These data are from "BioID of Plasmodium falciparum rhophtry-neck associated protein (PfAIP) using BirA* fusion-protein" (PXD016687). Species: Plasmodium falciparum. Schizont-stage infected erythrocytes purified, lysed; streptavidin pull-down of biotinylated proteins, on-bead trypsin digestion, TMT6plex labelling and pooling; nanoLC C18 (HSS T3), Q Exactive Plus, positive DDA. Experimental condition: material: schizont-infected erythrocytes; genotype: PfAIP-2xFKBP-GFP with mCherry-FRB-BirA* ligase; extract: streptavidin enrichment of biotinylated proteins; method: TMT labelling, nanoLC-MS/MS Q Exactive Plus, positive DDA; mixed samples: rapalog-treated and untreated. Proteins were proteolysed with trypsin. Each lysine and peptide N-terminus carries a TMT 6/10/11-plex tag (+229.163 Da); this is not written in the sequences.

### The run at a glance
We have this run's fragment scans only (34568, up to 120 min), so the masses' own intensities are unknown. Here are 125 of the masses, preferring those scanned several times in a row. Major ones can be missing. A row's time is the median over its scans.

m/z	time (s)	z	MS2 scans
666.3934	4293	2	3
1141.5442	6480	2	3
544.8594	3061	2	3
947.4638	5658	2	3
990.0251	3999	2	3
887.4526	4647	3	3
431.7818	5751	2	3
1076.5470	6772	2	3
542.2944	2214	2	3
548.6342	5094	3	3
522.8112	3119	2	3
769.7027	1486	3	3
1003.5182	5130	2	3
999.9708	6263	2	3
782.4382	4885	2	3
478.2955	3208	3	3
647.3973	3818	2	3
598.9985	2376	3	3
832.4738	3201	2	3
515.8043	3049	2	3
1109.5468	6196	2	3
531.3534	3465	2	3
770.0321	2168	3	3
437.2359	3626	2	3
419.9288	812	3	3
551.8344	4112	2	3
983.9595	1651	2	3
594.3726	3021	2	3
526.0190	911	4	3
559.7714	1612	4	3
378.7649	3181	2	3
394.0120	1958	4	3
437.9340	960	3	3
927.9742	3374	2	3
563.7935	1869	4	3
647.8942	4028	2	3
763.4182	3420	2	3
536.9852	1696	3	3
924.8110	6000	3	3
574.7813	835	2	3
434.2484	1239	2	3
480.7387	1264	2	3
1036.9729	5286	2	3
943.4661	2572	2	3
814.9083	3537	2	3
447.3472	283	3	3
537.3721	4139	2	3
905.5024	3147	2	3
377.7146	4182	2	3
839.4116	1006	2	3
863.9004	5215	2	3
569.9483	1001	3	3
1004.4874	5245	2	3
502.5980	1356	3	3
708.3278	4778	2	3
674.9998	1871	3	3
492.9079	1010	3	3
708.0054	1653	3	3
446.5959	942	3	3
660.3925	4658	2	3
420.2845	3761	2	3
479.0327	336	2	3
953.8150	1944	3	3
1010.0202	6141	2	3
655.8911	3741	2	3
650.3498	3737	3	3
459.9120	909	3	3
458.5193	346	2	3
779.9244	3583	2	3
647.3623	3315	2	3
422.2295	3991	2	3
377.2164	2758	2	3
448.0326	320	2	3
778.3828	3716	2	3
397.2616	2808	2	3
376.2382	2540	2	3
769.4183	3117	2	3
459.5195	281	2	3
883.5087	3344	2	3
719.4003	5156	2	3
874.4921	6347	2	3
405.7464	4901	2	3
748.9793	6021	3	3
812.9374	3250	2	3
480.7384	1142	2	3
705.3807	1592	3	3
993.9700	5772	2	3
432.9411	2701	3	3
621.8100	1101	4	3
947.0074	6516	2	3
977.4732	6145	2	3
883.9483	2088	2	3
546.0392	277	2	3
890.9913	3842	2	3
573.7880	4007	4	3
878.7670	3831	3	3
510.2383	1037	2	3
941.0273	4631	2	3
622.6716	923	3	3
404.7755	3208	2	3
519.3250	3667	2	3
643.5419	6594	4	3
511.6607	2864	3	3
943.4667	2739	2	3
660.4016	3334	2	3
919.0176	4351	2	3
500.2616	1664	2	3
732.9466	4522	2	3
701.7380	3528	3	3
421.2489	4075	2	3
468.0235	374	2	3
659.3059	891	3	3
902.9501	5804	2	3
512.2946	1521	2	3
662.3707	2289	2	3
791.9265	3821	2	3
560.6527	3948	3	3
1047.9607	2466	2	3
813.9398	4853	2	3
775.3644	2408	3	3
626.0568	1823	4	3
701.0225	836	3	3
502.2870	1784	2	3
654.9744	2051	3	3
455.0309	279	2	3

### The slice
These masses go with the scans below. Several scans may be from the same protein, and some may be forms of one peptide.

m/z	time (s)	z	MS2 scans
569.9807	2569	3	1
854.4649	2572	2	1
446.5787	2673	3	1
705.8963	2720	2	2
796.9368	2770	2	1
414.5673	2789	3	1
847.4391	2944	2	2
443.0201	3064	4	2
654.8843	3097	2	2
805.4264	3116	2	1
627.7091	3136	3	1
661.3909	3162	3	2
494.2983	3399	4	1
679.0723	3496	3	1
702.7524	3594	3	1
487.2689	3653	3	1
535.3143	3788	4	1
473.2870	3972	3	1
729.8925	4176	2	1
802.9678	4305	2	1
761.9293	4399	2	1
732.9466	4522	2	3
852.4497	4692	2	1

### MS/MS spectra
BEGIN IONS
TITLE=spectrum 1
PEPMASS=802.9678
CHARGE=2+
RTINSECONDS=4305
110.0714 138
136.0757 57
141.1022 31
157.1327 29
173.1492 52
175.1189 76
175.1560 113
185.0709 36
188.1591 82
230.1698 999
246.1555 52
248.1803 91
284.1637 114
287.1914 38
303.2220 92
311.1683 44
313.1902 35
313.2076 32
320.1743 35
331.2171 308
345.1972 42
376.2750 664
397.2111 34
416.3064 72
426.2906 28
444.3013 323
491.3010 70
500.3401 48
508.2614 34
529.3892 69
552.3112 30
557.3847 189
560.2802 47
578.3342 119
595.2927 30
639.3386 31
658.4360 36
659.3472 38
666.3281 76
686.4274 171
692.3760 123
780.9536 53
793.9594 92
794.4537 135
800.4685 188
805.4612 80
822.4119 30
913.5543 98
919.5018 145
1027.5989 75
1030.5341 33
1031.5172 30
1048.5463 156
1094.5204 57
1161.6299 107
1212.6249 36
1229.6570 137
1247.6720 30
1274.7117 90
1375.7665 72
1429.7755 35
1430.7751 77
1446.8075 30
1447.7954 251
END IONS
Putative peptide: TLIENLNSDK
Assignment confidence: very strong, 99%
Source protein: Phosphoethanolamine N-methyltransferase (PMT, Q8IDQ9)
Ion assignments: cleaved tag 230.1698, a1 303.2220, b1 331.2171, y1 376.2750, a2 416.3064, b2-H2O 426.2906, b2 444.3013, y2 491.3010, a3 529.3892, b3 557.3847, y3 578.3342, a4 658.4360, b4 686.4274, y4 692.3760, precursor-H2O^2+ 793.9594, precursor-NH3^2+ 794.4537, b5 800.4685, y5 805.4612, b6 913.5543, y6 919.5018, b7 1027.5989, y7-H2O 1030.5341, y7-NH3 1031.5172, y7 1048.5463, y8 1161.6299, b9-NH3 1212.6249, b9 1229.6570, y9 1274.7117

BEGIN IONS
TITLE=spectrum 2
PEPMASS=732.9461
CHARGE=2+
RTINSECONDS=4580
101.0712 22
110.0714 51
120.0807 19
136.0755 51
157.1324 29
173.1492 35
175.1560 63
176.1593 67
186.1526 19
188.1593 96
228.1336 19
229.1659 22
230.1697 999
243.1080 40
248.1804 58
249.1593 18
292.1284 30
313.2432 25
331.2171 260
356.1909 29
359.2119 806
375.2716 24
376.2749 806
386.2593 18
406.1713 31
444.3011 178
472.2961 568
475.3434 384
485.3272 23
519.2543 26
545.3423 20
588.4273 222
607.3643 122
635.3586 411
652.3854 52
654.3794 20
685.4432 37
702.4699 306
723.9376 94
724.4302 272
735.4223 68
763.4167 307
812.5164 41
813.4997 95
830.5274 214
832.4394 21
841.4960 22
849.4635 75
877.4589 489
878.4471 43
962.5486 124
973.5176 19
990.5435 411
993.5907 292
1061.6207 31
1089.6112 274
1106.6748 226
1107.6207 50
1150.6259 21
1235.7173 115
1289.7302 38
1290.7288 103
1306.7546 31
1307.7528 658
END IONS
Putative peptide: ELYQNLVK
Assignment confidence: very strong, 99%
Source protein: Cytoadherence linked asexual protein (clag9, O77090)
Ion assignments: immonium Q 101.0712, immonium Y 136.0755, internal NL 228.1336, cleaved tag 230.1697, internal QN 243.1080, internal YQ 292.1284, a1 331.2171, internal QNL 356.1909, b1 359.2119, y1 376.2749, internal YQN 406.1713, a2 444.3011, b2 472.2961, y2 475.3434, internal LYQN 519.2543, y3 588.4273, a3 607.3643, b3 635.3586, y4-NH3 685.4432, y4 702.4699, precursor-H2O^2+ 723.9376, precursor-NH3^2+ 724.4302, a4 735.4223, b4 763.4167, y5-NH3 813.4997, y5 830.5274, a5 849.4635, b5 877.4589, a6 962.5486, b6-NH3 973.5176, b6 990.5435, y6 993.5907, a7 1061.6207, b7 1089.6112, y7 1106.6748

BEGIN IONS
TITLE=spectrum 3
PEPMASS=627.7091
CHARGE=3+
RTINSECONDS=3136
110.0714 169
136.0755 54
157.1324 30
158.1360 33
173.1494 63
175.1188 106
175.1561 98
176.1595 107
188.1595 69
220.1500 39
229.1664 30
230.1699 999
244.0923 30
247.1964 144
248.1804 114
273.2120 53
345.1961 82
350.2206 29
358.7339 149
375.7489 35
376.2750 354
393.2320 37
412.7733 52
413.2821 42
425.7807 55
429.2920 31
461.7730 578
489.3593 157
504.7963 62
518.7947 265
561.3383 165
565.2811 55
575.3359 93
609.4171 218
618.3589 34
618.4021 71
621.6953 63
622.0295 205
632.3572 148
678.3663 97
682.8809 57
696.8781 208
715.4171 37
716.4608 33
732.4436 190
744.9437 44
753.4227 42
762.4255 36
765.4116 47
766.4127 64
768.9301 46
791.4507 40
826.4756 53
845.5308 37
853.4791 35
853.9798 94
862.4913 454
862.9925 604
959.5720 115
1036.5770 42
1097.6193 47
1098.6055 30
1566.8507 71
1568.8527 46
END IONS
Putative peptide: YKGDNINEIK
Assignment confidence: very strong, 99%
Source protein: Cytoadherence linked asexual protein (clag9, O77090)
Ion assignments: immonium Y 136.0755, cleaved tag 230.1699, b2^2+ 375.7489, y1 376.2750, b1 393.2320, b4^2+ 461.7730, y2 489.3593, b5^2+ 518.7947, b6^2+ 575.3359, y3 618.4021, precursor-NH3^3+ 622.0295, b7^2+ 632.3572, b8^2+ 696.8781, y4-NH3 715.4171, y4 732.4436, y9^2+ 744.9437, b9^2+ 753.4227, y5 845.5308, y6 959.5720, b5 1036.5770

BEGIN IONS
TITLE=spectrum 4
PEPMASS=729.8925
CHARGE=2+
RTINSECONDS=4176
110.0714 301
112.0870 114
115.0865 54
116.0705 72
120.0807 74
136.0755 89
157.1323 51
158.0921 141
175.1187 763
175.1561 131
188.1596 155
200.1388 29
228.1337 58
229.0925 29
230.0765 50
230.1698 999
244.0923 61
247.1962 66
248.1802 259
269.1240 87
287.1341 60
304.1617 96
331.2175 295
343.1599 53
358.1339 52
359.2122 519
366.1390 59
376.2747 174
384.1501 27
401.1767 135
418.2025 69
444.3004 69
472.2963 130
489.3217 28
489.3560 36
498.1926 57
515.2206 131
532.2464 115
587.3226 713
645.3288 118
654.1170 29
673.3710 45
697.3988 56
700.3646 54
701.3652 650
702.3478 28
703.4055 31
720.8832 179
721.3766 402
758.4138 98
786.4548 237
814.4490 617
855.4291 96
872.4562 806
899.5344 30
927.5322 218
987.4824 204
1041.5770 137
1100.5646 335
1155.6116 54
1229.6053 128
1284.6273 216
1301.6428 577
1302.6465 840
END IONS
Putative peptide: ELDNILNNER
Assignment confidence: very strong, 99%
Source protein: Uncharacterized protein (PF3D7_1352400, A0A5K1K907)
Ion assignments: immonium R-NH3 112.0870, y1-NH3 158.0921, y1 175.1187, internal NI-CO 200.1388, internal NI 228.1337, internal NN 229.0925, internal DN 230.0765, cleaved tag 230.1698, internal NE 244.0923, y2-NH3 287.1341, y2 304.1617, a1 331.2175, internal LDN 343.1599, internal NNE 358.1339, b1 359.2122, y3-NH3 401.1767, y3 418.2025, a2 444.3004, b2 472.2963, y4-NH3 515.2206, y4 532.2464, b3 587.3226, y5 645.3288, a4 673.3710, b4 701.3652, precursor-H2O^2+ 720.8832, precursor-NH3^2+ 721.3766, y6 758.4138, a5 786.4548, b5 814.4490, y7-NH3 855.4291, y7 872.4562, a6 899.5344, b6 927.5322, y8 987.4824, b7 1041.5770, y9 1100.5646, b8 1155.6116

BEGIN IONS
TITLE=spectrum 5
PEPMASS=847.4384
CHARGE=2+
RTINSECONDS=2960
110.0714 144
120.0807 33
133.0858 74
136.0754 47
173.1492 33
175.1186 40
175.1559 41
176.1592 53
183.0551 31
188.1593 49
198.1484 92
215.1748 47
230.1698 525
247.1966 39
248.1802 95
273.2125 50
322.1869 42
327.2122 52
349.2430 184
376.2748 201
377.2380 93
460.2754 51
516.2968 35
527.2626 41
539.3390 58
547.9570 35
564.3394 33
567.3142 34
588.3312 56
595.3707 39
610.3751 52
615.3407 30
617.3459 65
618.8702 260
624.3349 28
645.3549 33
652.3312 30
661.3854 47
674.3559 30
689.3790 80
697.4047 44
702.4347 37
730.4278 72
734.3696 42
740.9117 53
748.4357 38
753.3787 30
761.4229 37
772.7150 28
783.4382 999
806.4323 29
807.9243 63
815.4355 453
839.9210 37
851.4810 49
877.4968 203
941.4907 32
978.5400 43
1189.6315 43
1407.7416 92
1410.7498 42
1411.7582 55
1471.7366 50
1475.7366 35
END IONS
Putative peptide: FM(+15.99)QTPM(+15.99)SAYK
Assignment confidence: strong, 90%
Source protein: Cytoadherence linked asexual protein (clag9, O77090)
Ion assignments: immonium F 120.0807, immonium Y 136.0754, cleaved tag 230.1698, a1 349.2430, y1 376.2748, b1 377.2380, b2-CH4SO 460.2754, y2 539.3390, b3-CH4SO 588.3312, y3 610.3751, a3 624.3349, b3 652.3312, b4-CH4SO 689.3790, y4 697.4047, b4 753.3787, precursor-CH4SO^2+ 815.4355, y6-CH4SO 877.4968, y6 941.4907, y7-CH4SO 978.5400

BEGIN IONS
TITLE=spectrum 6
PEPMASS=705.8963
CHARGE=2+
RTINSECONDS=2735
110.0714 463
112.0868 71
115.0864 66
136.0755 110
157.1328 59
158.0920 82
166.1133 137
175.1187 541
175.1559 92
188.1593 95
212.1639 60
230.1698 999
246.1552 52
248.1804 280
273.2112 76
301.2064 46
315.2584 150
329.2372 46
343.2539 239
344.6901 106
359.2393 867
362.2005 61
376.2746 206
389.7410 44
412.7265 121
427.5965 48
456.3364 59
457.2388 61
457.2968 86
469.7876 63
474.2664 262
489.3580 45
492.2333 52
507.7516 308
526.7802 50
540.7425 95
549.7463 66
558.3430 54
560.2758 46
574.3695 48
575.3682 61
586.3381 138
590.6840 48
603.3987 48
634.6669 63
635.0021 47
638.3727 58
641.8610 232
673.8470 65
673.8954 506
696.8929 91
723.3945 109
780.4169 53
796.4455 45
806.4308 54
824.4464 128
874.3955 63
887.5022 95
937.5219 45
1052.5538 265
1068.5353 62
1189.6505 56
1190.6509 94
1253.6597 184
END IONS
Putative peptide: LNEHTIN(+0.98)ALR
Assignment confidence: very strong, 99%
Source protein: Cytoadherence linked asexual protein (clag9, O77090)
Ion assignments: immonium H 110.0714, immonium R-NH3 112.0868, y1-NH3 158.0920, y1 175.1187, cleaved tag 230.1698, a1 315.2584, b1 343.2539, y3 359.2393, b5^2+ 412.7265, y4-NH3 457.2388, b2 457.2968, y4 474.2664, b7^2+ 526.7802, a3 558.3430, b3 586.3381, precursor-H2O^2+ 696.8929, b4 723.3945, a5 796.4455, b5-H2O 806.4308, b5 824.4464, b6 937.5219, b7 1052.5538, y9 1068.5353

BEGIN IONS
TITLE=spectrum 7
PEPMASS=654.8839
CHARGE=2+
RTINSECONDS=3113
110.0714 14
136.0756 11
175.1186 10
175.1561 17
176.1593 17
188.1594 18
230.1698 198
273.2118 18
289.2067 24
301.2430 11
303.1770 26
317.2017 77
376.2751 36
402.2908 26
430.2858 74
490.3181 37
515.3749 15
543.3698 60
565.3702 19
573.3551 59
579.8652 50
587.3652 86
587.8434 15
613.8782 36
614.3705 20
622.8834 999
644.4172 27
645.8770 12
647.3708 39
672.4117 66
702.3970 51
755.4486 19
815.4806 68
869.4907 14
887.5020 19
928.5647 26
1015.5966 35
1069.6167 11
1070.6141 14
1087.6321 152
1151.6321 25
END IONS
Putative peptide: SLLEM(+15.99)NK
Assignment confidence: very strong, 99%
Source protein: Cytoadherence linked asexual protein (clag9, O77090)
Ion assignments: cleaved tag 230.1698, a1 289.2067, b1 317.2017, y1 376.2751, a2 402.2908, b2 430.2858, y2 490.3181, a3 515.3749, b3 543.3698, y3-CH4SO 573.3551, precursor-CH4SO^2+ 622.8834, a4 644.4172, precursor-H2O^2+ 645.8770, b4 672.4117, y4-CH4SO 702.3970, b5-CH4SO 755.4486, y5-CH4SO 815.4806, b6-CH4SO 869.4907, y6-CH4SO 928.5647

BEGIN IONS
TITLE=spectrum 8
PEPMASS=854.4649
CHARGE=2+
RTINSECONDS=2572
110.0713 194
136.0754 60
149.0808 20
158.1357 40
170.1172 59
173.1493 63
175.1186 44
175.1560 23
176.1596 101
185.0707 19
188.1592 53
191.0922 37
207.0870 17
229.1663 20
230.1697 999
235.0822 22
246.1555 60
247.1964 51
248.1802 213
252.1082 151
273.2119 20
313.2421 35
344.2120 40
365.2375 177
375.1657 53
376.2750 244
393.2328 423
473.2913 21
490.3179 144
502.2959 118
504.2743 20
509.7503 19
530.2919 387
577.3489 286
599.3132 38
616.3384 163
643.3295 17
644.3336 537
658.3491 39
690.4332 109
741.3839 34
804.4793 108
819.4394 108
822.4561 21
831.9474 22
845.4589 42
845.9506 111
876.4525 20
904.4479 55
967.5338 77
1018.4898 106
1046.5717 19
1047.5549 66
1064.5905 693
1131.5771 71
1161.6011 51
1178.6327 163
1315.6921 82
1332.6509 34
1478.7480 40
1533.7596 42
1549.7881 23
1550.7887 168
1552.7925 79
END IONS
Putative peptide: YHNPYNISNK
Assignment confidence: very strong, 99%
Source protein: Cytoadherence linked asexual protein (clag9, O77090)
Ion assignments: immonium H 110.0713, immonium Y 136.0754, cleaved tag 230.1697, internal HN 252.1082, a1 365.2375, internal NPY 375.1657, y1 376.2750, b1 393.2328, y2-NH3 473.2913, y2 490.3179, a2 502.2959, b6^2+ 509.7503, b2 530.2919, y3 577.3489, a3 616.3384, b3 644.3336, y9^2+ 658.3491, y4 690.4332, b4 741.3839, y5 804.4793, precursor-H2O^2+ 845.4589, precursor-NH3^2+ 845.9506, a5 876.4525, b5 904.4479, y6 967.5338, b6 1018.4898, y7-H2O 1046.5717, y7-NH3 1047.5549, y7 1064.5905, b7 1131.5771, y8-NH3 1161.6011, y8 1178.6327, y9 1315.6921, b9 1332.6509

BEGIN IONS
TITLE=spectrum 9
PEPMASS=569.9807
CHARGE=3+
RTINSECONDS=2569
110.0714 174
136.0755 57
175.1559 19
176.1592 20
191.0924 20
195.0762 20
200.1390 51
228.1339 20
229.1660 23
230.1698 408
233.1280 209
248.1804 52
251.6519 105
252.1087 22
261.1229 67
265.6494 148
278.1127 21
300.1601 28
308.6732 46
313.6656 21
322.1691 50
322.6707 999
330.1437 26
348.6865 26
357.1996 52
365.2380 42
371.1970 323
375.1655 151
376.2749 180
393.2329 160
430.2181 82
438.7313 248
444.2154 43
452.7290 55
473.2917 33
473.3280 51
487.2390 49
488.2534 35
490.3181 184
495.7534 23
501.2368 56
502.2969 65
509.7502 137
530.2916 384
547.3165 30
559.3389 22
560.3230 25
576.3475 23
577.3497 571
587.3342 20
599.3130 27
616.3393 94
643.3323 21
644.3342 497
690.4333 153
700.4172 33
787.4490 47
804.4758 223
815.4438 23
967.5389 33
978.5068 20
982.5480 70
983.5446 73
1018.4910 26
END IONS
Same neutral mass as scan 8, at another charge and at about the same time. Shared peaks include that scan's b6, b6^2+, y1, y2, y3, y4, y5 and y6.
Putative peptide: YHNPYNISNK
Assignment confidence: very strong, 99%
Source protein: Cytoadherence linked asexual protein (clag9, O77090)
Ion assignments: immonium H 110.0714, immonium Y 136.0755, internal NI-CO 200.1390, internal NI 228.1339, cleaved tag 230.1698, internal PY-CO 233.1280, internal HN 252.1087, internal PY 261.1229, b2^2+ 265.6494, internal YN 278.1127, b3-H2O^2+ 313.6656, b3^2+ 322.6707, a1 365.2380, b4^2+ 371.1970, internal NPY 375.1655, y1 376.2749, b1 393.2329, b5-NH3^2+ 444.2154, b5^2+ 452.7290, y2-NH3 473.2917, internal PYNI 488.2534, y2 490.3181, b6-NH3^2+ 501.2368, a2 502.2969, b6^2+ 509.7502, b2 530.2916, y3-H2O 559.3389, y3-NH3 560.3230, y3 577.3497, a3 616.3393, b3 644.3342, y4 690.4333, y5-NH3 787.4490, y5 804.4758, y6 967.5389, b6 1018.4910

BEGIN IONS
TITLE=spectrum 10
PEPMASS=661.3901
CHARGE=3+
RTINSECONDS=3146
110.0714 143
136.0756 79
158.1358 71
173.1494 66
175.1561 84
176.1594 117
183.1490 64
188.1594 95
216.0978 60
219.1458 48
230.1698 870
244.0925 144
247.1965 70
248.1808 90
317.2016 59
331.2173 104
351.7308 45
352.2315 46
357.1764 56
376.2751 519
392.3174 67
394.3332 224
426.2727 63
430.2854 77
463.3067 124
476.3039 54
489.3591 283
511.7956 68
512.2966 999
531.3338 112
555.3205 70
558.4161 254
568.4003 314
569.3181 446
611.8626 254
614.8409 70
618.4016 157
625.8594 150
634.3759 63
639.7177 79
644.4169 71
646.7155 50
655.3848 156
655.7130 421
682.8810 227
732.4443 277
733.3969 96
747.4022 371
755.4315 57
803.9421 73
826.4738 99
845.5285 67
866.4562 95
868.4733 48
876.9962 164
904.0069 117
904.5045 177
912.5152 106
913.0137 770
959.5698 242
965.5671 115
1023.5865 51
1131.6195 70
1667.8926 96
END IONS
Against scan 3, the neutral mass is about 101.04 Da heavier. Recurring here: scan 3's y1, y2, y3, y4, y5 and y6. Shifted by that mass, divided by the ion's charge: that scan's b2^2+ to 426.2727 (b3^2+ here), b4^2+ to 512.2966 (b5^2+ here), b5^2+ to 569.3181 (b6^2+ here), b6^2+ to 625.8594 (b7^2+ here), b7^2+ to 682.8810 (b8^2+ here).
Putative peptide: TYKGDNINEIK
Assignment confidence: very strong, 99%
Source protein: Cytoadherence linked asexual protein (clag9, O77090)
Ion assignments: immonium Y 136.0756, internal NE-CO 216.0978, cleaved tag 230.1698, internal NE 244.0925, b1 331.2173, internal INE 357.1764, y1 376.2751, b3^2+ 426.2727, y2 489.3591, b5^2+ 512.2966, b6^2+ 569.3181, y3 618.4016, b7^2+ 625.8594, precursor-H2O^3+ 655.3848, precursor-NH3^3+ 655.7130, b8^2+ 682.8810, y4 732.4443, b9^2+ 747.4022, b10^2+ 803.9421, y10^2+ 826.4738, y5 845.5285, y6 959.5698, b5 1023.5865, y8 1131.6195

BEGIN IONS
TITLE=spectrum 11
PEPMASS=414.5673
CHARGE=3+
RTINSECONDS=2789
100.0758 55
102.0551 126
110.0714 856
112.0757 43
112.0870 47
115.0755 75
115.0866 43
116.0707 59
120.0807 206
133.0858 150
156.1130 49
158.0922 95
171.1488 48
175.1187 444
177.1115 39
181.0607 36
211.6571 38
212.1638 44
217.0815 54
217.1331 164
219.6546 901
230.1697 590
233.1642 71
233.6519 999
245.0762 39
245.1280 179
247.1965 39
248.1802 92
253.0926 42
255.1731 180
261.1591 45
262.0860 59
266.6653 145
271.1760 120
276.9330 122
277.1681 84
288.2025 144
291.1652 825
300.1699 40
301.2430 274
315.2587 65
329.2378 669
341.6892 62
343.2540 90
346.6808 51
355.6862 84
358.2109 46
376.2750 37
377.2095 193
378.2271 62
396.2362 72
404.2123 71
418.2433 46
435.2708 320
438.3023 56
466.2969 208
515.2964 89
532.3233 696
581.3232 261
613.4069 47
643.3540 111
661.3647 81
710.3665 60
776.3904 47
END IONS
Putative peptide: VHDEPFLR
Assignment confidence: very strong, 99%
Source protein: Cytoadherence linked asexual protein (clag9, O77090)
Ion assignments: immonium E 102.0551, immonium H 110.0714, immonium R-NH3 112.0870, immonium F 120.0807, y1-NH3 158.0922, y1 175.1187, internal DE-CO 217.0815, internal PF-CO 217.1331, cleaved tag 230.1697, internal FL-CO 233.1642, b2^2+ 233.6519, internal DE 245.0762, internal PF 245.1280, internal HD 253.0926, internal FL 261.1591, y4^2+ 266.6653, y2-NH3 271.1760, y2 288.2025, b3^2+ 291.1652, a1 301.2430, b1 329.2378, b4-H2O^2+ 346.6808, b4^2+ 355.6862, internal PFL 358.2109, b5^2+ 404.2123, y3-NH3 418.2433, y3 435.2708, a2 438.3023, b2 466.2969, y4-NH3 515.2964, y4 532.3233, b3 581.3232, y5-H2O 643.3540, y5 661.3647, b4 710.3665, y6 776.3904

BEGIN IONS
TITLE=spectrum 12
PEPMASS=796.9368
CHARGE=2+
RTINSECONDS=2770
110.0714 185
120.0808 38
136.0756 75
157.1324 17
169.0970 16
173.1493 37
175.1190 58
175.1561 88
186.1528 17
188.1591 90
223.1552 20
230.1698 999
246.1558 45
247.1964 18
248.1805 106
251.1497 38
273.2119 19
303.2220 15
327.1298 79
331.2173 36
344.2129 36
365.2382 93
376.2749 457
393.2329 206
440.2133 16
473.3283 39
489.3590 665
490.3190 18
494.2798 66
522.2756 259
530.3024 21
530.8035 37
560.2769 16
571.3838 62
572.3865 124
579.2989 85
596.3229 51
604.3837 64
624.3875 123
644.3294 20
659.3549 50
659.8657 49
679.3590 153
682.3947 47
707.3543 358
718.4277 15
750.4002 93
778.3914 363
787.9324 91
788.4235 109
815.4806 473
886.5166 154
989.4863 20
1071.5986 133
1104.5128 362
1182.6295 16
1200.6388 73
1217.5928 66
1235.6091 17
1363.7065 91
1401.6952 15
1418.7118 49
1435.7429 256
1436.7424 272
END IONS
Putative peptide: YEGQAPNDLK
Assignment confidence: very strong, 99%
Source protein: Major facilitator superfamily-related transporter, putative (PF3D7_0914700, Q8I305)
Ion assignments: immonium Y 136.0756, internal AP 169.0970, cleaved tag 230.1698, internal PND 327.1298, a1 365.2382, y1 376.2749, b1 393.2329, internal PNDL 440.2133, y2 489.3590, a2 494.2798, b2 522.2756, b3 579.2989, y3 604.3837, a4 679.3590, b4 707.3543, y4 718.4277, a5 750.4002, b5 778.3914, precursor-H2O^2+ 787.9324, precursor-NH3^2+ 788.4235, y5 815.4806, y6 886.5166, b7 989.4863, y8 1071.5986, b8 1104.5128, y9-H2O 1182.6295, y9 1200.6388, b9 1217.5928

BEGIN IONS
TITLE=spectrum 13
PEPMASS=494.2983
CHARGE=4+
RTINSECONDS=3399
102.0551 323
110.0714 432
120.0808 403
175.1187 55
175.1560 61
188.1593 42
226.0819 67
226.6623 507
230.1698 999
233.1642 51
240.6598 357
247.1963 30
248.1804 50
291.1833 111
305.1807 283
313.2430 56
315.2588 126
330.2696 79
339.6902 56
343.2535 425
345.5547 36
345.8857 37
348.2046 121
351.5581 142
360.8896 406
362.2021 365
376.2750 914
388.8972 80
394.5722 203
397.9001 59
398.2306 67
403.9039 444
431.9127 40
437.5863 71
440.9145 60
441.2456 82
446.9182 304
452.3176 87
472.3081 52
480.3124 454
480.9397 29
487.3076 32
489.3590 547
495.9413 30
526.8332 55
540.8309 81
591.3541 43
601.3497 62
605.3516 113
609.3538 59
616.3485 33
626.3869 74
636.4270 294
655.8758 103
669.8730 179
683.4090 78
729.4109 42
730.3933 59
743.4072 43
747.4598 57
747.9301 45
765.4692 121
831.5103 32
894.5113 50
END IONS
Putative peptide: LHENKEEFLK
Assignment confidence: very strong, 99%
Source protein: Phosphoethanolamine N-methyltransferase (PMT, Q8IDQ9)
Ion assignments: immonium E 102.0551, immonium H 110.0714, immonium F 120.0808, cleaved tag 230.1698, b2^2+ 240.6598, b3^2+ 305.1807, a1 315.2588, b1 343.2535, b5^3+ 360.8896, b4^2+ 362.2021, y1 376.2750, b6^3+ 403.9039, b7^3+ 446.9182, a2 452.3176, internal NK 472.3081, b2 480.3124, internal KE 487.3076, y2 489.3590, b8^3+ 495.9413, b5^2+ 540.8309, internal ENK 601.3497, b6^2+ 605.3516, b3 609.3538, internal KEE 616.3485, y6^2+ 626.3869, y3 636.4270, b7^2+ 669.8730, y7^2+ 683.4090, internal ENKE 730.3933, b8^2+ 743.4072, y4-H2O 747.4598, y8^2+ 747.9301, y4 765.4692, y5 894.5113

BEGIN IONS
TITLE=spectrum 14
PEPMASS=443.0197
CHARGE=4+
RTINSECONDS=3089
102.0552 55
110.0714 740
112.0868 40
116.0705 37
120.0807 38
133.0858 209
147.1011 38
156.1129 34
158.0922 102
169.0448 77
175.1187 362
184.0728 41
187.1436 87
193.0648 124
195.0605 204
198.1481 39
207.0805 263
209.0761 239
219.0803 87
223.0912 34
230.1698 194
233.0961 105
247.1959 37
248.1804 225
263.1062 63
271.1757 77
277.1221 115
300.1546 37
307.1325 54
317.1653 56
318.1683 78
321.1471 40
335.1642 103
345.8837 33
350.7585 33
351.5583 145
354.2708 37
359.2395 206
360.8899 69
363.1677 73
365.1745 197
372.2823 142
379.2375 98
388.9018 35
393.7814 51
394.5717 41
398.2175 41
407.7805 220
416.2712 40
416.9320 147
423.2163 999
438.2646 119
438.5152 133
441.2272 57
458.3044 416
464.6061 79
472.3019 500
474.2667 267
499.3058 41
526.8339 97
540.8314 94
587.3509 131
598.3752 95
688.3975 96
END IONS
Putative peptide: KLNEHTIN(+0.98)ALR with an M+1 precursor
Assignment confidence: strong, 90%
Source protein: Cytoadherence linked asexual protein (clag9, O77090)
Ion assignments: immonium E 102.0552, immonium H 110.0714, immonium R-NH3 112.0868, y1-NH3 158.0922, y1 175.1187, cleaved tag 230.1698, y2-NH3 271.1757, internal IN(+0.98)A 300.1546, b2^2+ 350.7585, y3 359.2395, b5^3+ 360.8899, b6^3+ 394.5717, b3^2+ 407.7805, precursor-H2O^4+ 438.2646, precursor-NH3^4+ 438.5152, b4^2+ 472.3019, y4 474.2667, b5^2+ 540.8314, y5 587.3509, y6 688.3975

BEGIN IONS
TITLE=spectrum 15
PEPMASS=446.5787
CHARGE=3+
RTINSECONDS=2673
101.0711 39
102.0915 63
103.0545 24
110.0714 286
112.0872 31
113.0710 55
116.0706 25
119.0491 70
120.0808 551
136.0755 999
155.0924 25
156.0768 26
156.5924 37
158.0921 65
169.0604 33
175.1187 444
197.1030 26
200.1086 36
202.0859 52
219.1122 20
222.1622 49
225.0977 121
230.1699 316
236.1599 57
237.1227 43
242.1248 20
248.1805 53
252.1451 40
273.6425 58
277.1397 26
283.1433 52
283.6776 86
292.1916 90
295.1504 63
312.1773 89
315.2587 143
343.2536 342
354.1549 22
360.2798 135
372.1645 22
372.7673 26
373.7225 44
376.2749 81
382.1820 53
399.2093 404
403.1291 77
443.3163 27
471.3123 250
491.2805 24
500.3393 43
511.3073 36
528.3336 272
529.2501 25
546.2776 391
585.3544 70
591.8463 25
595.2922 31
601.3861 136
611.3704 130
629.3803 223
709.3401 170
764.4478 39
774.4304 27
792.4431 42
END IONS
Putative peptide: IQGTYFSHR
Assignment confidence: very strong, 99%
Source protein: Cytoadherence linked asexual protein (clag9, O77090)
Ion assignments: immonium Q 101.0711, immonium H 110.0714, immonium R-NH3 112.0872, immonium F 120.0808, immonium Y 136.0755, y2^2+ 156.5924, y1-NH3 158.0921, y1 175.1187, internal SH-CO 197.1030, y3^2+ 200.1086, internal SH 225.0977, cleaved tag 230.1699, y4^2+ 273.6425, y2-NH3 295.1504, y2 312.1773, a1 315.2587, b1 343.2536, internal FSH-H2O 354.1549, internal FSH 372.1645, y3-NH3 382.1820, y3 399.2093, a2 443.3163, b2 471.3123, a3 500.3393, b3-NH3 511.3073, b3 528.3336, y4-NH3 529.2501, y4 546.2776, a4 601.3861, b4-H2O 611.3704, b4 629.3803, y5 709.3401, a5 764.4478, b5-H2O 774.4304, b5 792.4431

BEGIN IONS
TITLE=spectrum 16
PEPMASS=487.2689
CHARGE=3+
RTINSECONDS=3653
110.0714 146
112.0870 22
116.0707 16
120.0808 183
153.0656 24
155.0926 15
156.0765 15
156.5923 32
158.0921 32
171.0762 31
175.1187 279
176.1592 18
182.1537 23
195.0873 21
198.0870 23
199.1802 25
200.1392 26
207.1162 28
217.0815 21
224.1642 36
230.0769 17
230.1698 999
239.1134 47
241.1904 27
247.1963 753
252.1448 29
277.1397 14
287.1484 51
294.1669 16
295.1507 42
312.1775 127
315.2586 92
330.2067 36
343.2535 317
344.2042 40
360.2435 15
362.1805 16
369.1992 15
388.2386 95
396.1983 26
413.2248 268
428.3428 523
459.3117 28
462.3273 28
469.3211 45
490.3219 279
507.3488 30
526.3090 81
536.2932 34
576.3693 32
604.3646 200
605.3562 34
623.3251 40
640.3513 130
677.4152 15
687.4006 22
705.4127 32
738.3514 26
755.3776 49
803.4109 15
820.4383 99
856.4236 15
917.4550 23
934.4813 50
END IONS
Putative peptide: IFNTN(+0.98)NLTHR
Assignment confidence: very strong, 99%
Source protein: Cytoadherence linked asexual protein (clag9, O77090)
Ion assignments: immonium H 110.0714, immonium R-NH3 112.0870, immonium F 120.0808, y2^2+ 156.5923, y1-NH3 158.0921, y1 175.1187, y3^2+ 207.1162, internal TN(+0.98) 217.0815, internal N(+0.98)N 230.0769, cleaved tag 230.1698, internal TH 239.1134, y2-H2O 294.1669, y2-NH3 295.1507, y2 312.1775, a1 315.2586, b1 343.2535, y3-NH3 396.1983, y3 413.2248, a2 462.3273, b2 490.3219, y4 526.3090, a3 576.3693, b3 604.3646, y5-NH3 623.3251, y5 640.3513, a4 677.4152, b4-H2O 687.4006, b4 705.4127, y6-NH3 738.3514, y6 755.3776, b5-NH3 803.4109, b5 820.4383, y7 856.4236, b6-NH3 917.4550, b6 934.4813

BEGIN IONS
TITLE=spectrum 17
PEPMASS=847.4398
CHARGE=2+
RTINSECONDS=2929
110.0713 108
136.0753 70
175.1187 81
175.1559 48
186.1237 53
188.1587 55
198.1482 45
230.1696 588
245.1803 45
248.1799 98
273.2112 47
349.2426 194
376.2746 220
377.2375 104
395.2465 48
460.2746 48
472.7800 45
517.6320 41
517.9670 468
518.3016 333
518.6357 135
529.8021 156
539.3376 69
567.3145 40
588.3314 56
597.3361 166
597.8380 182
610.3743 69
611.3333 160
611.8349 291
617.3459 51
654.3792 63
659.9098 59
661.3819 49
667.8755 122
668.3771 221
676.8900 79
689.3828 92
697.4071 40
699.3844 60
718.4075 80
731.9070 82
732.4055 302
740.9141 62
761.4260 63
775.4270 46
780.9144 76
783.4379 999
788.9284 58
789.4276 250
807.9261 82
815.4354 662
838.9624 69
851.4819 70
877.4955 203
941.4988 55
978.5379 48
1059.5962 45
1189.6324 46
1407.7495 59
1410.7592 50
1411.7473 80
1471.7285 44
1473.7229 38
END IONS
Same precursor as scan 5. Shared peaks include that scan's b1, y1, y2, y3, y4 and y6.
Putative peptide: FM(+15.99)QTPM(+15.99)SAYK
Assignment confidence: strong, 90%
Source protein: Cytoadherence linked asexual protein (clag9, O77090)
Ion assignments: immonium Y 136.0753, cleaved tag 230.1696, a1 349.2426, y1 376.2746, b1 377.2375, b2-CH4SO 460.2746, y2 539.3376, b3-CH4SO 588.3314, y3 610.3743, b4-CH4SO 689.3828, y4 697.4071, precursor-CH4SO^2+ 815.4354, y6-CH4SO 877.4955, y6 941.4988, y7-CH4SO 978.5379

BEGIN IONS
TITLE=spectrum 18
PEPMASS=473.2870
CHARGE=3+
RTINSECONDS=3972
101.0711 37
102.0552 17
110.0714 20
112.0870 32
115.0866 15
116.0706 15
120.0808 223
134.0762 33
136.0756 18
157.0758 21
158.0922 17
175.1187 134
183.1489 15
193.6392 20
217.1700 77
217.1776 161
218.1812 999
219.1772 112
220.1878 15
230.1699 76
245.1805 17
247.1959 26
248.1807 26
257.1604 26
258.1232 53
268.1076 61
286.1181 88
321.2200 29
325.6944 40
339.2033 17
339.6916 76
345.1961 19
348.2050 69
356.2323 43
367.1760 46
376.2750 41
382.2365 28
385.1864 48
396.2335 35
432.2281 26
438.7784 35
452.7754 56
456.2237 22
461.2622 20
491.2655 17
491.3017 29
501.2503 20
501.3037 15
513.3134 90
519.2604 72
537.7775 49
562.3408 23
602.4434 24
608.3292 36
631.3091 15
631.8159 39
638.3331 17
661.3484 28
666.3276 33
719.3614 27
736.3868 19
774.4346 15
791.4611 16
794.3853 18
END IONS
Putative peptide: RYELIPLQR with an M+1 precursor
Assignment confidence: strong, 90%
Source protein: Cytoadherence linked asexual protein (clag9, O77090)
Ion assignments: immonium Q 101.0711, immonium E 102.0552, immonium R-NH3 112.0870, immonium Y 136.0756, y1-NH3 158.0922, y1 175.1187, b1^2+ 193.6392, cleaved tag 230.1699, y4^2+ 257.1604, b3^2+ 339.6916, b4^2+ 396.2335, b5^2+ 452.7754, b6^2+ 501.3037, y4 513.3134, b3-NH3 661.3484, b4-NH3 774.4346, b4 791.4611

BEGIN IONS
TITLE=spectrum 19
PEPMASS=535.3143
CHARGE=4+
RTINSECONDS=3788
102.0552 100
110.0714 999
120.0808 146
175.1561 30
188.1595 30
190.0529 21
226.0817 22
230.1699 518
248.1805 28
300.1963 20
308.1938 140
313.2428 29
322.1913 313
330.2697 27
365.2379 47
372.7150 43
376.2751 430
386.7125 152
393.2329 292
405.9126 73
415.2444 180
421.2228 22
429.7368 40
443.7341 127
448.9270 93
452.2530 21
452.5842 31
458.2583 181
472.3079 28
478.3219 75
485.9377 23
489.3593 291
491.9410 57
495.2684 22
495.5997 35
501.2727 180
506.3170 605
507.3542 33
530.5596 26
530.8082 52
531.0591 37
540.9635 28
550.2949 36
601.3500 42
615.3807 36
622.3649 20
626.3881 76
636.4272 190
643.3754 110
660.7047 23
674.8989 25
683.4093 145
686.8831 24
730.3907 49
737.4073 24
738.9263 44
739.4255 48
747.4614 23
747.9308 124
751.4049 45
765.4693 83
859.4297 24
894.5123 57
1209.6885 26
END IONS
Putative peptide: YLHENKEEFLK with an M+1 precursor
Assignment confidence: very strong, 99%
Source protein: Phosphoethanolamine N-methyltransferase (PMT, Q8IDQ9)
Ion assignments: immonium E 102.0552, immonium H 110.0714, immonium F 120.0808, cleaved tag 230.1699, b3^2+ 322.1913, a1 365.2379, y1 376.2751, b4^2+ 386.7125, b1 393.2329, b6^3+ 415.2444, b5^2+ 443.7341, b7^3+ 458.2583, internal NK 472.3079, a2 478.3219, y2 489.3593, b8^3+ 501.2727, b2 506.3170, precursor-H2O^4+ 530.5596, precursor-NH3^4+ 530.8082, precursor-NH3^4+ isotope 531.0591, b9^3+ 550.2949, internal ENK 601.3500, a3 615.3807, b6^2+ 622.3649, y6^2+ 626.3881, y3 636.4272, b3 643.3754, y7-NH3^2+ 674.8989, y7^2+ 683.4093, b7^2+ 686.8831, internal ENKE 730.3907, y8-H2O^2+ 738.9263, y8-H2O^2+ isotope 739.4255, y4-H2O 747.4614, y8^2+ 747.9308, b8^2+ 751.4049, y4 765.4693, y5 894.5123

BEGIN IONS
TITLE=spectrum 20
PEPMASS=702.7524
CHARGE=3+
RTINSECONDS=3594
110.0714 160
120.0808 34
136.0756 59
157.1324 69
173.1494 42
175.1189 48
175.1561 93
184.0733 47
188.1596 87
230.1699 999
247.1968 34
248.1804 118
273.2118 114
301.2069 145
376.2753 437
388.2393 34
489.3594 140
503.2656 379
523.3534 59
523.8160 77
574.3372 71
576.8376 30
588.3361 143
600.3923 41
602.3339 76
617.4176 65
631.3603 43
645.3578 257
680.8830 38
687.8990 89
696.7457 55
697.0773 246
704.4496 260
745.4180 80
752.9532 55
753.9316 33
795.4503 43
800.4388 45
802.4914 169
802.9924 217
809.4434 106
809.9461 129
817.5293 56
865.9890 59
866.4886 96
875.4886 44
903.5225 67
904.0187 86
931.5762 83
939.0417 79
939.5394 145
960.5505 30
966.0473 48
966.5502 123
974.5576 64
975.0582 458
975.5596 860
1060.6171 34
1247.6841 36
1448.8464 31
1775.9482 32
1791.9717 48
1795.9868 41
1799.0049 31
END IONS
Putative peptide: ASDVSKENISQLK
Assignment confidence: very strong, 99%
Source protein: Major facilitator superfamily-related transporter, putative (PF3D7_0914700, Q8I305)
Ion assignments: cleaved tag 230.1699, a1 273.2118, b1 301.2069, y1 376.2753, b2 388.2393, y2 489.3594, b3 503.2656, b6^2+ 523.8160, a4 574.3372, b7^2+ 588.3361, y3-NH3 600.3923, b4 602.3339, y3 617.4176, b8^2+ 645.3578, precursor-H2O^3+ 696.7457, precursor-NH3^3+ 697.0773, y4 704.4496, b10^2+ 745.4180, y9^2+ 752.9532, b11-H2O^2+ 800.4388, y10^2+ 802.4914, y10^2+ isotope 802.9924, b11^2+ 809.4434, b11^2+ isotope 809.9461, y5 817.5293, b12^2+ 865.9890, b12^2+ isotope 866.4886, y12^2+ 903.5225, y12^2+ isotope 904.0187, y6 931.5762, y7 1060.6171

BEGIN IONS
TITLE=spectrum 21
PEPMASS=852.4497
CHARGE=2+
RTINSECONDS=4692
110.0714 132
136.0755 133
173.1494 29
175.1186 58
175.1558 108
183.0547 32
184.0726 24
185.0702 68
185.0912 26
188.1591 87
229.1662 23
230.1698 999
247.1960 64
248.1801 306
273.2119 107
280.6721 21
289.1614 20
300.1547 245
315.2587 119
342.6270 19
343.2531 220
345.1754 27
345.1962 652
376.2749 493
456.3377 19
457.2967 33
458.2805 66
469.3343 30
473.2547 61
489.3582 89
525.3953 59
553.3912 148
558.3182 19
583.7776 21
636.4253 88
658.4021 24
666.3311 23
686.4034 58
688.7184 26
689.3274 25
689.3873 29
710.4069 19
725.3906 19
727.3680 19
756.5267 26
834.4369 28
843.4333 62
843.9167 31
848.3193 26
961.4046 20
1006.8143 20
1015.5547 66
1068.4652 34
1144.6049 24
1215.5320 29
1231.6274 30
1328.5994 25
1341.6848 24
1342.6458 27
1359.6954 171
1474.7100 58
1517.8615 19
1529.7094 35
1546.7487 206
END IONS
Putative peptide: N(+0.98)QSEYSEFLK
Assignment confidence: very strong, 99%
Source protein: Uncharacterized protein (PF3D7_1352400, A0A5K1K907)
Ion assignments: immonium Y 136.0755, cleaved tag 230.1698, b1 345.1962, y1 376.2749, b2 473.2547, y2 489.3582, y3 636.4253, b4 689.3274, precursor-H2O^2+ 843.4333, y6 1015.5547, b7 1068.4652, y7 1144.6049, b8 1215.5320, y8 1231.6274, y9-H2O 1341.6848, y9 1359.6954

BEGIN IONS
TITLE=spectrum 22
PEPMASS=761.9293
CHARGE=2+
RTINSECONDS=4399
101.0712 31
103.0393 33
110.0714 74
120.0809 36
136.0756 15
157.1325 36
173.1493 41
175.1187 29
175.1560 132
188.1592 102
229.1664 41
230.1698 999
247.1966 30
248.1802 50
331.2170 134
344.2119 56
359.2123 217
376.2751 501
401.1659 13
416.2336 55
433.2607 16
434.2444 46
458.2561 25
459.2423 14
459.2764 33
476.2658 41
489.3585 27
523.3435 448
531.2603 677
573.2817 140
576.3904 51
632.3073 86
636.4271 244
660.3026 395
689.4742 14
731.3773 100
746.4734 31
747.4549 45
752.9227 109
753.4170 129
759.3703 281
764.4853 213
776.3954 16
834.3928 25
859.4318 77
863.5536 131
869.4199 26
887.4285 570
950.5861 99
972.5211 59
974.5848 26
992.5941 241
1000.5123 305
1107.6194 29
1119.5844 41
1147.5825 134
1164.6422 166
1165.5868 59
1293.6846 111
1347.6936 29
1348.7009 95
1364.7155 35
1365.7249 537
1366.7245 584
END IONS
Putative peptide: EGDEVQIFK
Assignment confidence: very strong, 99%
Source protein: Major facilitator superfamily-related transporter, putative (PF3D7_0914700, Q8I305)
Ion assignments: immonium Q 101.0712, immonium F 120.0809, cleaved tag 230.1698, a1 331.2170, b1 359.2123, y1 376.2751, internal GDEV 401.1659, b2 416.2336, y2 523.3435, b3 531.2603, a4 632.3073, y3 636.4271, b4 660.3026, a5 731.3773, y4-H2O 746.4734, y4-NH3 747.4549, precursor-H2O^2+ 752.9227, precursor-NH3^2+ 753.4170, b5 759.3703, y4 764.4853, a6 859.4318, y5 863.5536, b6-H2O 869.4199, b6 887.4285, a7 972.5211, y6-H2O 974.5848, y6 992.5941, b7 1000.5123, y7 1107.6194, a8 1119.5844, b8 1147.5825, y8 1164.6422

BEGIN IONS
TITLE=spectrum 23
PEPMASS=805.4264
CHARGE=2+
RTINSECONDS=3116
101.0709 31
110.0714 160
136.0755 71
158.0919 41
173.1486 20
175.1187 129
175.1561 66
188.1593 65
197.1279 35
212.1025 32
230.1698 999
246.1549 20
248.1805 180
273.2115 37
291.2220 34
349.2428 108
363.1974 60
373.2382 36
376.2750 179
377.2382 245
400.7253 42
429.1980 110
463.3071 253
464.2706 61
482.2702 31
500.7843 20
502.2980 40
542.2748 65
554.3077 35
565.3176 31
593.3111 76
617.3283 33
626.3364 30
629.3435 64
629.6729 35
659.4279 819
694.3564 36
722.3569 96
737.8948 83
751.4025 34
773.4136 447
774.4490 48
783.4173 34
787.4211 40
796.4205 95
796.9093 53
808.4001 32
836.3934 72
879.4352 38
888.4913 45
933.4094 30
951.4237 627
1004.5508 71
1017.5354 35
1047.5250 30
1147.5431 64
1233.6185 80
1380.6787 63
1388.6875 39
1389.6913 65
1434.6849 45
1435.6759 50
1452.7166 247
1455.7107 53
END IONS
Putative peptide: FSQ(+0.98)ENDPVSK
Assignment confidence: very strong, 99%
Source protein: Cytoadherence linked asexual protein (clag9, O77090)
Ion assignments: internal PV 197.1279, cleaved tag 230.1698, a1 349.2428, y1 376.2750, b1 377.2382, y2 463.3071, b2 464.2706, a3 565.3176, b3 593.3111, y4 659.4279, a4 694.3564, b4 722.3569, y5 774.4490, precursor-H2O^2+ 796.4205, precursor-NH3^2+ 796.9093, a5 808.4001, b5 836.3934, y6 888.4913, b6-H2O 933.4094, b6 951.4237, y7 1017.5354, b8 1147.5431, y9 1233.6185

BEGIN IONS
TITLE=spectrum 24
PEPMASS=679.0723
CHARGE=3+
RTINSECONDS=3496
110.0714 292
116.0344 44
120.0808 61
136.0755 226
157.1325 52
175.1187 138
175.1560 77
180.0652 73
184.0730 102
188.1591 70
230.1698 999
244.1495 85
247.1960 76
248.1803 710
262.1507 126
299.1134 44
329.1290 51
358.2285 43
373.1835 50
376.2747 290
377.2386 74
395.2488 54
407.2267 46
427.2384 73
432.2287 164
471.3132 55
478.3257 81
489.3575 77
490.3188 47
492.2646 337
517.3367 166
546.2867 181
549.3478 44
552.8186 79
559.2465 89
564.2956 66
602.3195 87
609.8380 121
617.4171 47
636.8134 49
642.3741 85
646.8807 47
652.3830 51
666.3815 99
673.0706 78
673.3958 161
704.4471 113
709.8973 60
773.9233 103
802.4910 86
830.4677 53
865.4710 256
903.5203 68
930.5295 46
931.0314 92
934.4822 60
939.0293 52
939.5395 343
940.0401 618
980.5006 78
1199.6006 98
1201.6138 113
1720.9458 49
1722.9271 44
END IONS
Compared with scan 20, this peptide measures about 71.04 Da lighter. The peaks in common include scan 20's y1, y2, y3, y4 and y10^2+. Shifted by that mass, divided by the ion's charge: that scan's b3 to 432.2287 (b2 here), b7^2+ to 552.8186 (b6^2+ here), b8^2+ to 609.8380 (b7^2+ here), b10^2+ to 709.8973 (b9^2+ here), b11^2+ to 773.9233 (b10^2+ here).
Putative peptide: SDVSKENISQLK
Assignment confidence: very strong, 99%
Source protein: Major facilitator superfamily-related transporter, putative (PF3D7_0914700, Q8I305)
Ion assignments: cleaved tag 230.1698, y1 376.2747, b2 432.2287, y2 489.3575, b6^2+ 552.8186, b7^2+ 609.8380, y3 617.4171, b8^2+ 666.3815, precursor-H2O^3+ 673.0706, precursor-NH3^3+ 673.3958, y4 704.4471, b9^2+ 709.8973, b10^2+ 773.9233, y10^2+ 802.4910, b11^2+ 830.4677

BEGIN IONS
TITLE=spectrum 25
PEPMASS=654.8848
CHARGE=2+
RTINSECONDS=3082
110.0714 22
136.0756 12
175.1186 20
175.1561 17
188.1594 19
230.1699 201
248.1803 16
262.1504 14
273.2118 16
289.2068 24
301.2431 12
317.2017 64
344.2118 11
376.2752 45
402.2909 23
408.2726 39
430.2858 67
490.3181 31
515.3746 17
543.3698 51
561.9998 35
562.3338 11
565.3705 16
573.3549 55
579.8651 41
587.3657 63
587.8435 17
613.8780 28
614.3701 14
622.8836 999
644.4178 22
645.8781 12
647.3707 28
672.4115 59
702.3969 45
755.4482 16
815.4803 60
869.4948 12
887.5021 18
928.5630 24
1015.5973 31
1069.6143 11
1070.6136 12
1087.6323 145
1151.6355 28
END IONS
Same precursor as scan 7. Recurring here: that scan's b1, b2, b3, b4, y1 and y2.
Putative peptide: SLLEM(+15.99)NK
Assignment confidence: very strong, 99%
Source protein: Cytoadherence linked asexual protein (clag9, O77090)
Ion assignments: cleaved tag 230.1699, a1 289.2068, b1 317.2017, y1 376.2752, a2 402.2909, b2 430.2858, y2 490.3181, a3 515.3746, b3 543.3698, y3-CH4SO 573.3549, precursor-CH4SO^2+ 622.8836, a4 644.4178, precursor-H2O^2+ 645.8781, b4 672.4115, y4-CH4SO 702.3969, b5-CH4SO 755.4482, y5-CH4SO 815.4803, b6-CH4SO 869.4948, y6-CH4SO 928.5630

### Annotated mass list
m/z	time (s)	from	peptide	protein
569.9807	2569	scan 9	YHNPYNISNK	clag9
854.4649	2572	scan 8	YHNPYNISNK	clag9
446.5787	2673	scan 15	IQGTYFSHR	clag9
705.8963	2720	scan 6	LNEHTIN(+0.98)ALR	clag9
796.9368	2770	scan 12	YEGQAPNDLK	Major facilitator superfamily-related transporter, putative (Q8I305)
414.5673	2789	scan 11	VHDEPFLR	clag9
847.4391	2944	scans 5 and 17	FM(+15.99)QTPM(+15.99)SAYK	clag9
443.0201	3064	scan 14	KLNEHTIN(+0.98)ALR with an M+1 precursor	clag9
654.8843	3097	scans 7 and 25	SLLEM(+15.99)NK	clag9
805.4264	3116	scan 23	FSQ(+0.98)ENDPVSK	clag9
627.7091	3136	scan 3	YKGDNINEIK	clag9
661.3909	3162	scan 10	TYKGDNINEIK	clag9
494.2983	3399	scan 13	LHENKEEFLK	PMT
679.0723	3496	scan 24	SDVSKENISQLK	Major facilitator superfamily-related transporter, putative (Q8I305)
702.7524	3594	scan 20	ASDVSKENISQLK	Major facilitator superfamily-related transporter, putative (Q8I305)
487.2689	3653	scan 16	IFNTN(+0.98)NLTHR	clag9
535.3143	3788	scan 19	YLHENKEEFLK with an M+1 precursor	PMT
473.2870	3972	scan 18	RYELIPLQR with an M+1 precursor	clag9
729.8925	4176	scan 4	ELDNILNNER	Uncharacterized protein (A0A5K1K907)
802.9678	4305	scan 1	TLIENLNSDK	PMT
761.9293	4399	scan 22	EGDEVQIFK	Major facilitator superfamily-related transporter, putative (Q8I305)
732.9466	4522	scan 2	ELYQNLVK	clag9
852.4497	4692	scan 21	N(+0.98)QSEYSEFLK	Uncharacterized protein (A0A5K1K907)

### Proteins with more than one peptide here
- Scans 1, 13 and 19: 3 peptides of Phosphoethanolamine N-methyltransferase (PMT, Q8IDQ9). These scans cover residues 2-11 and 220-230 of its 266 residues.
- Scans 2, 3, 5, 6, 7, 8, 9, 10, 11, 14, 15, 16, 17, 18, 23 and 25: 13 peptides of Cytoadherence linked asexual protein (clag9, O77090). These scans cover residues 29-39, 150-159, 167-173, 181-191, 196-205, 417-426, 496-503, 789-798, 906-914, 991-998 and 1332-1340 of its 1346 residues.
- Scans 4 and 21: 2 peptides of Uncharacterized protein (PF3D7_1352400, A0A5K1K907). These scans cover residues 355-364 and 402-411 of its 1594 residues.
- Scans 12, 20, 22 and 24: 4 peptides of Major facilitator superfamily-related transporter, putative (PF3D7_0914700, Q8I305). These scans cover residues 2-24 and 67-75 of its 516 residues.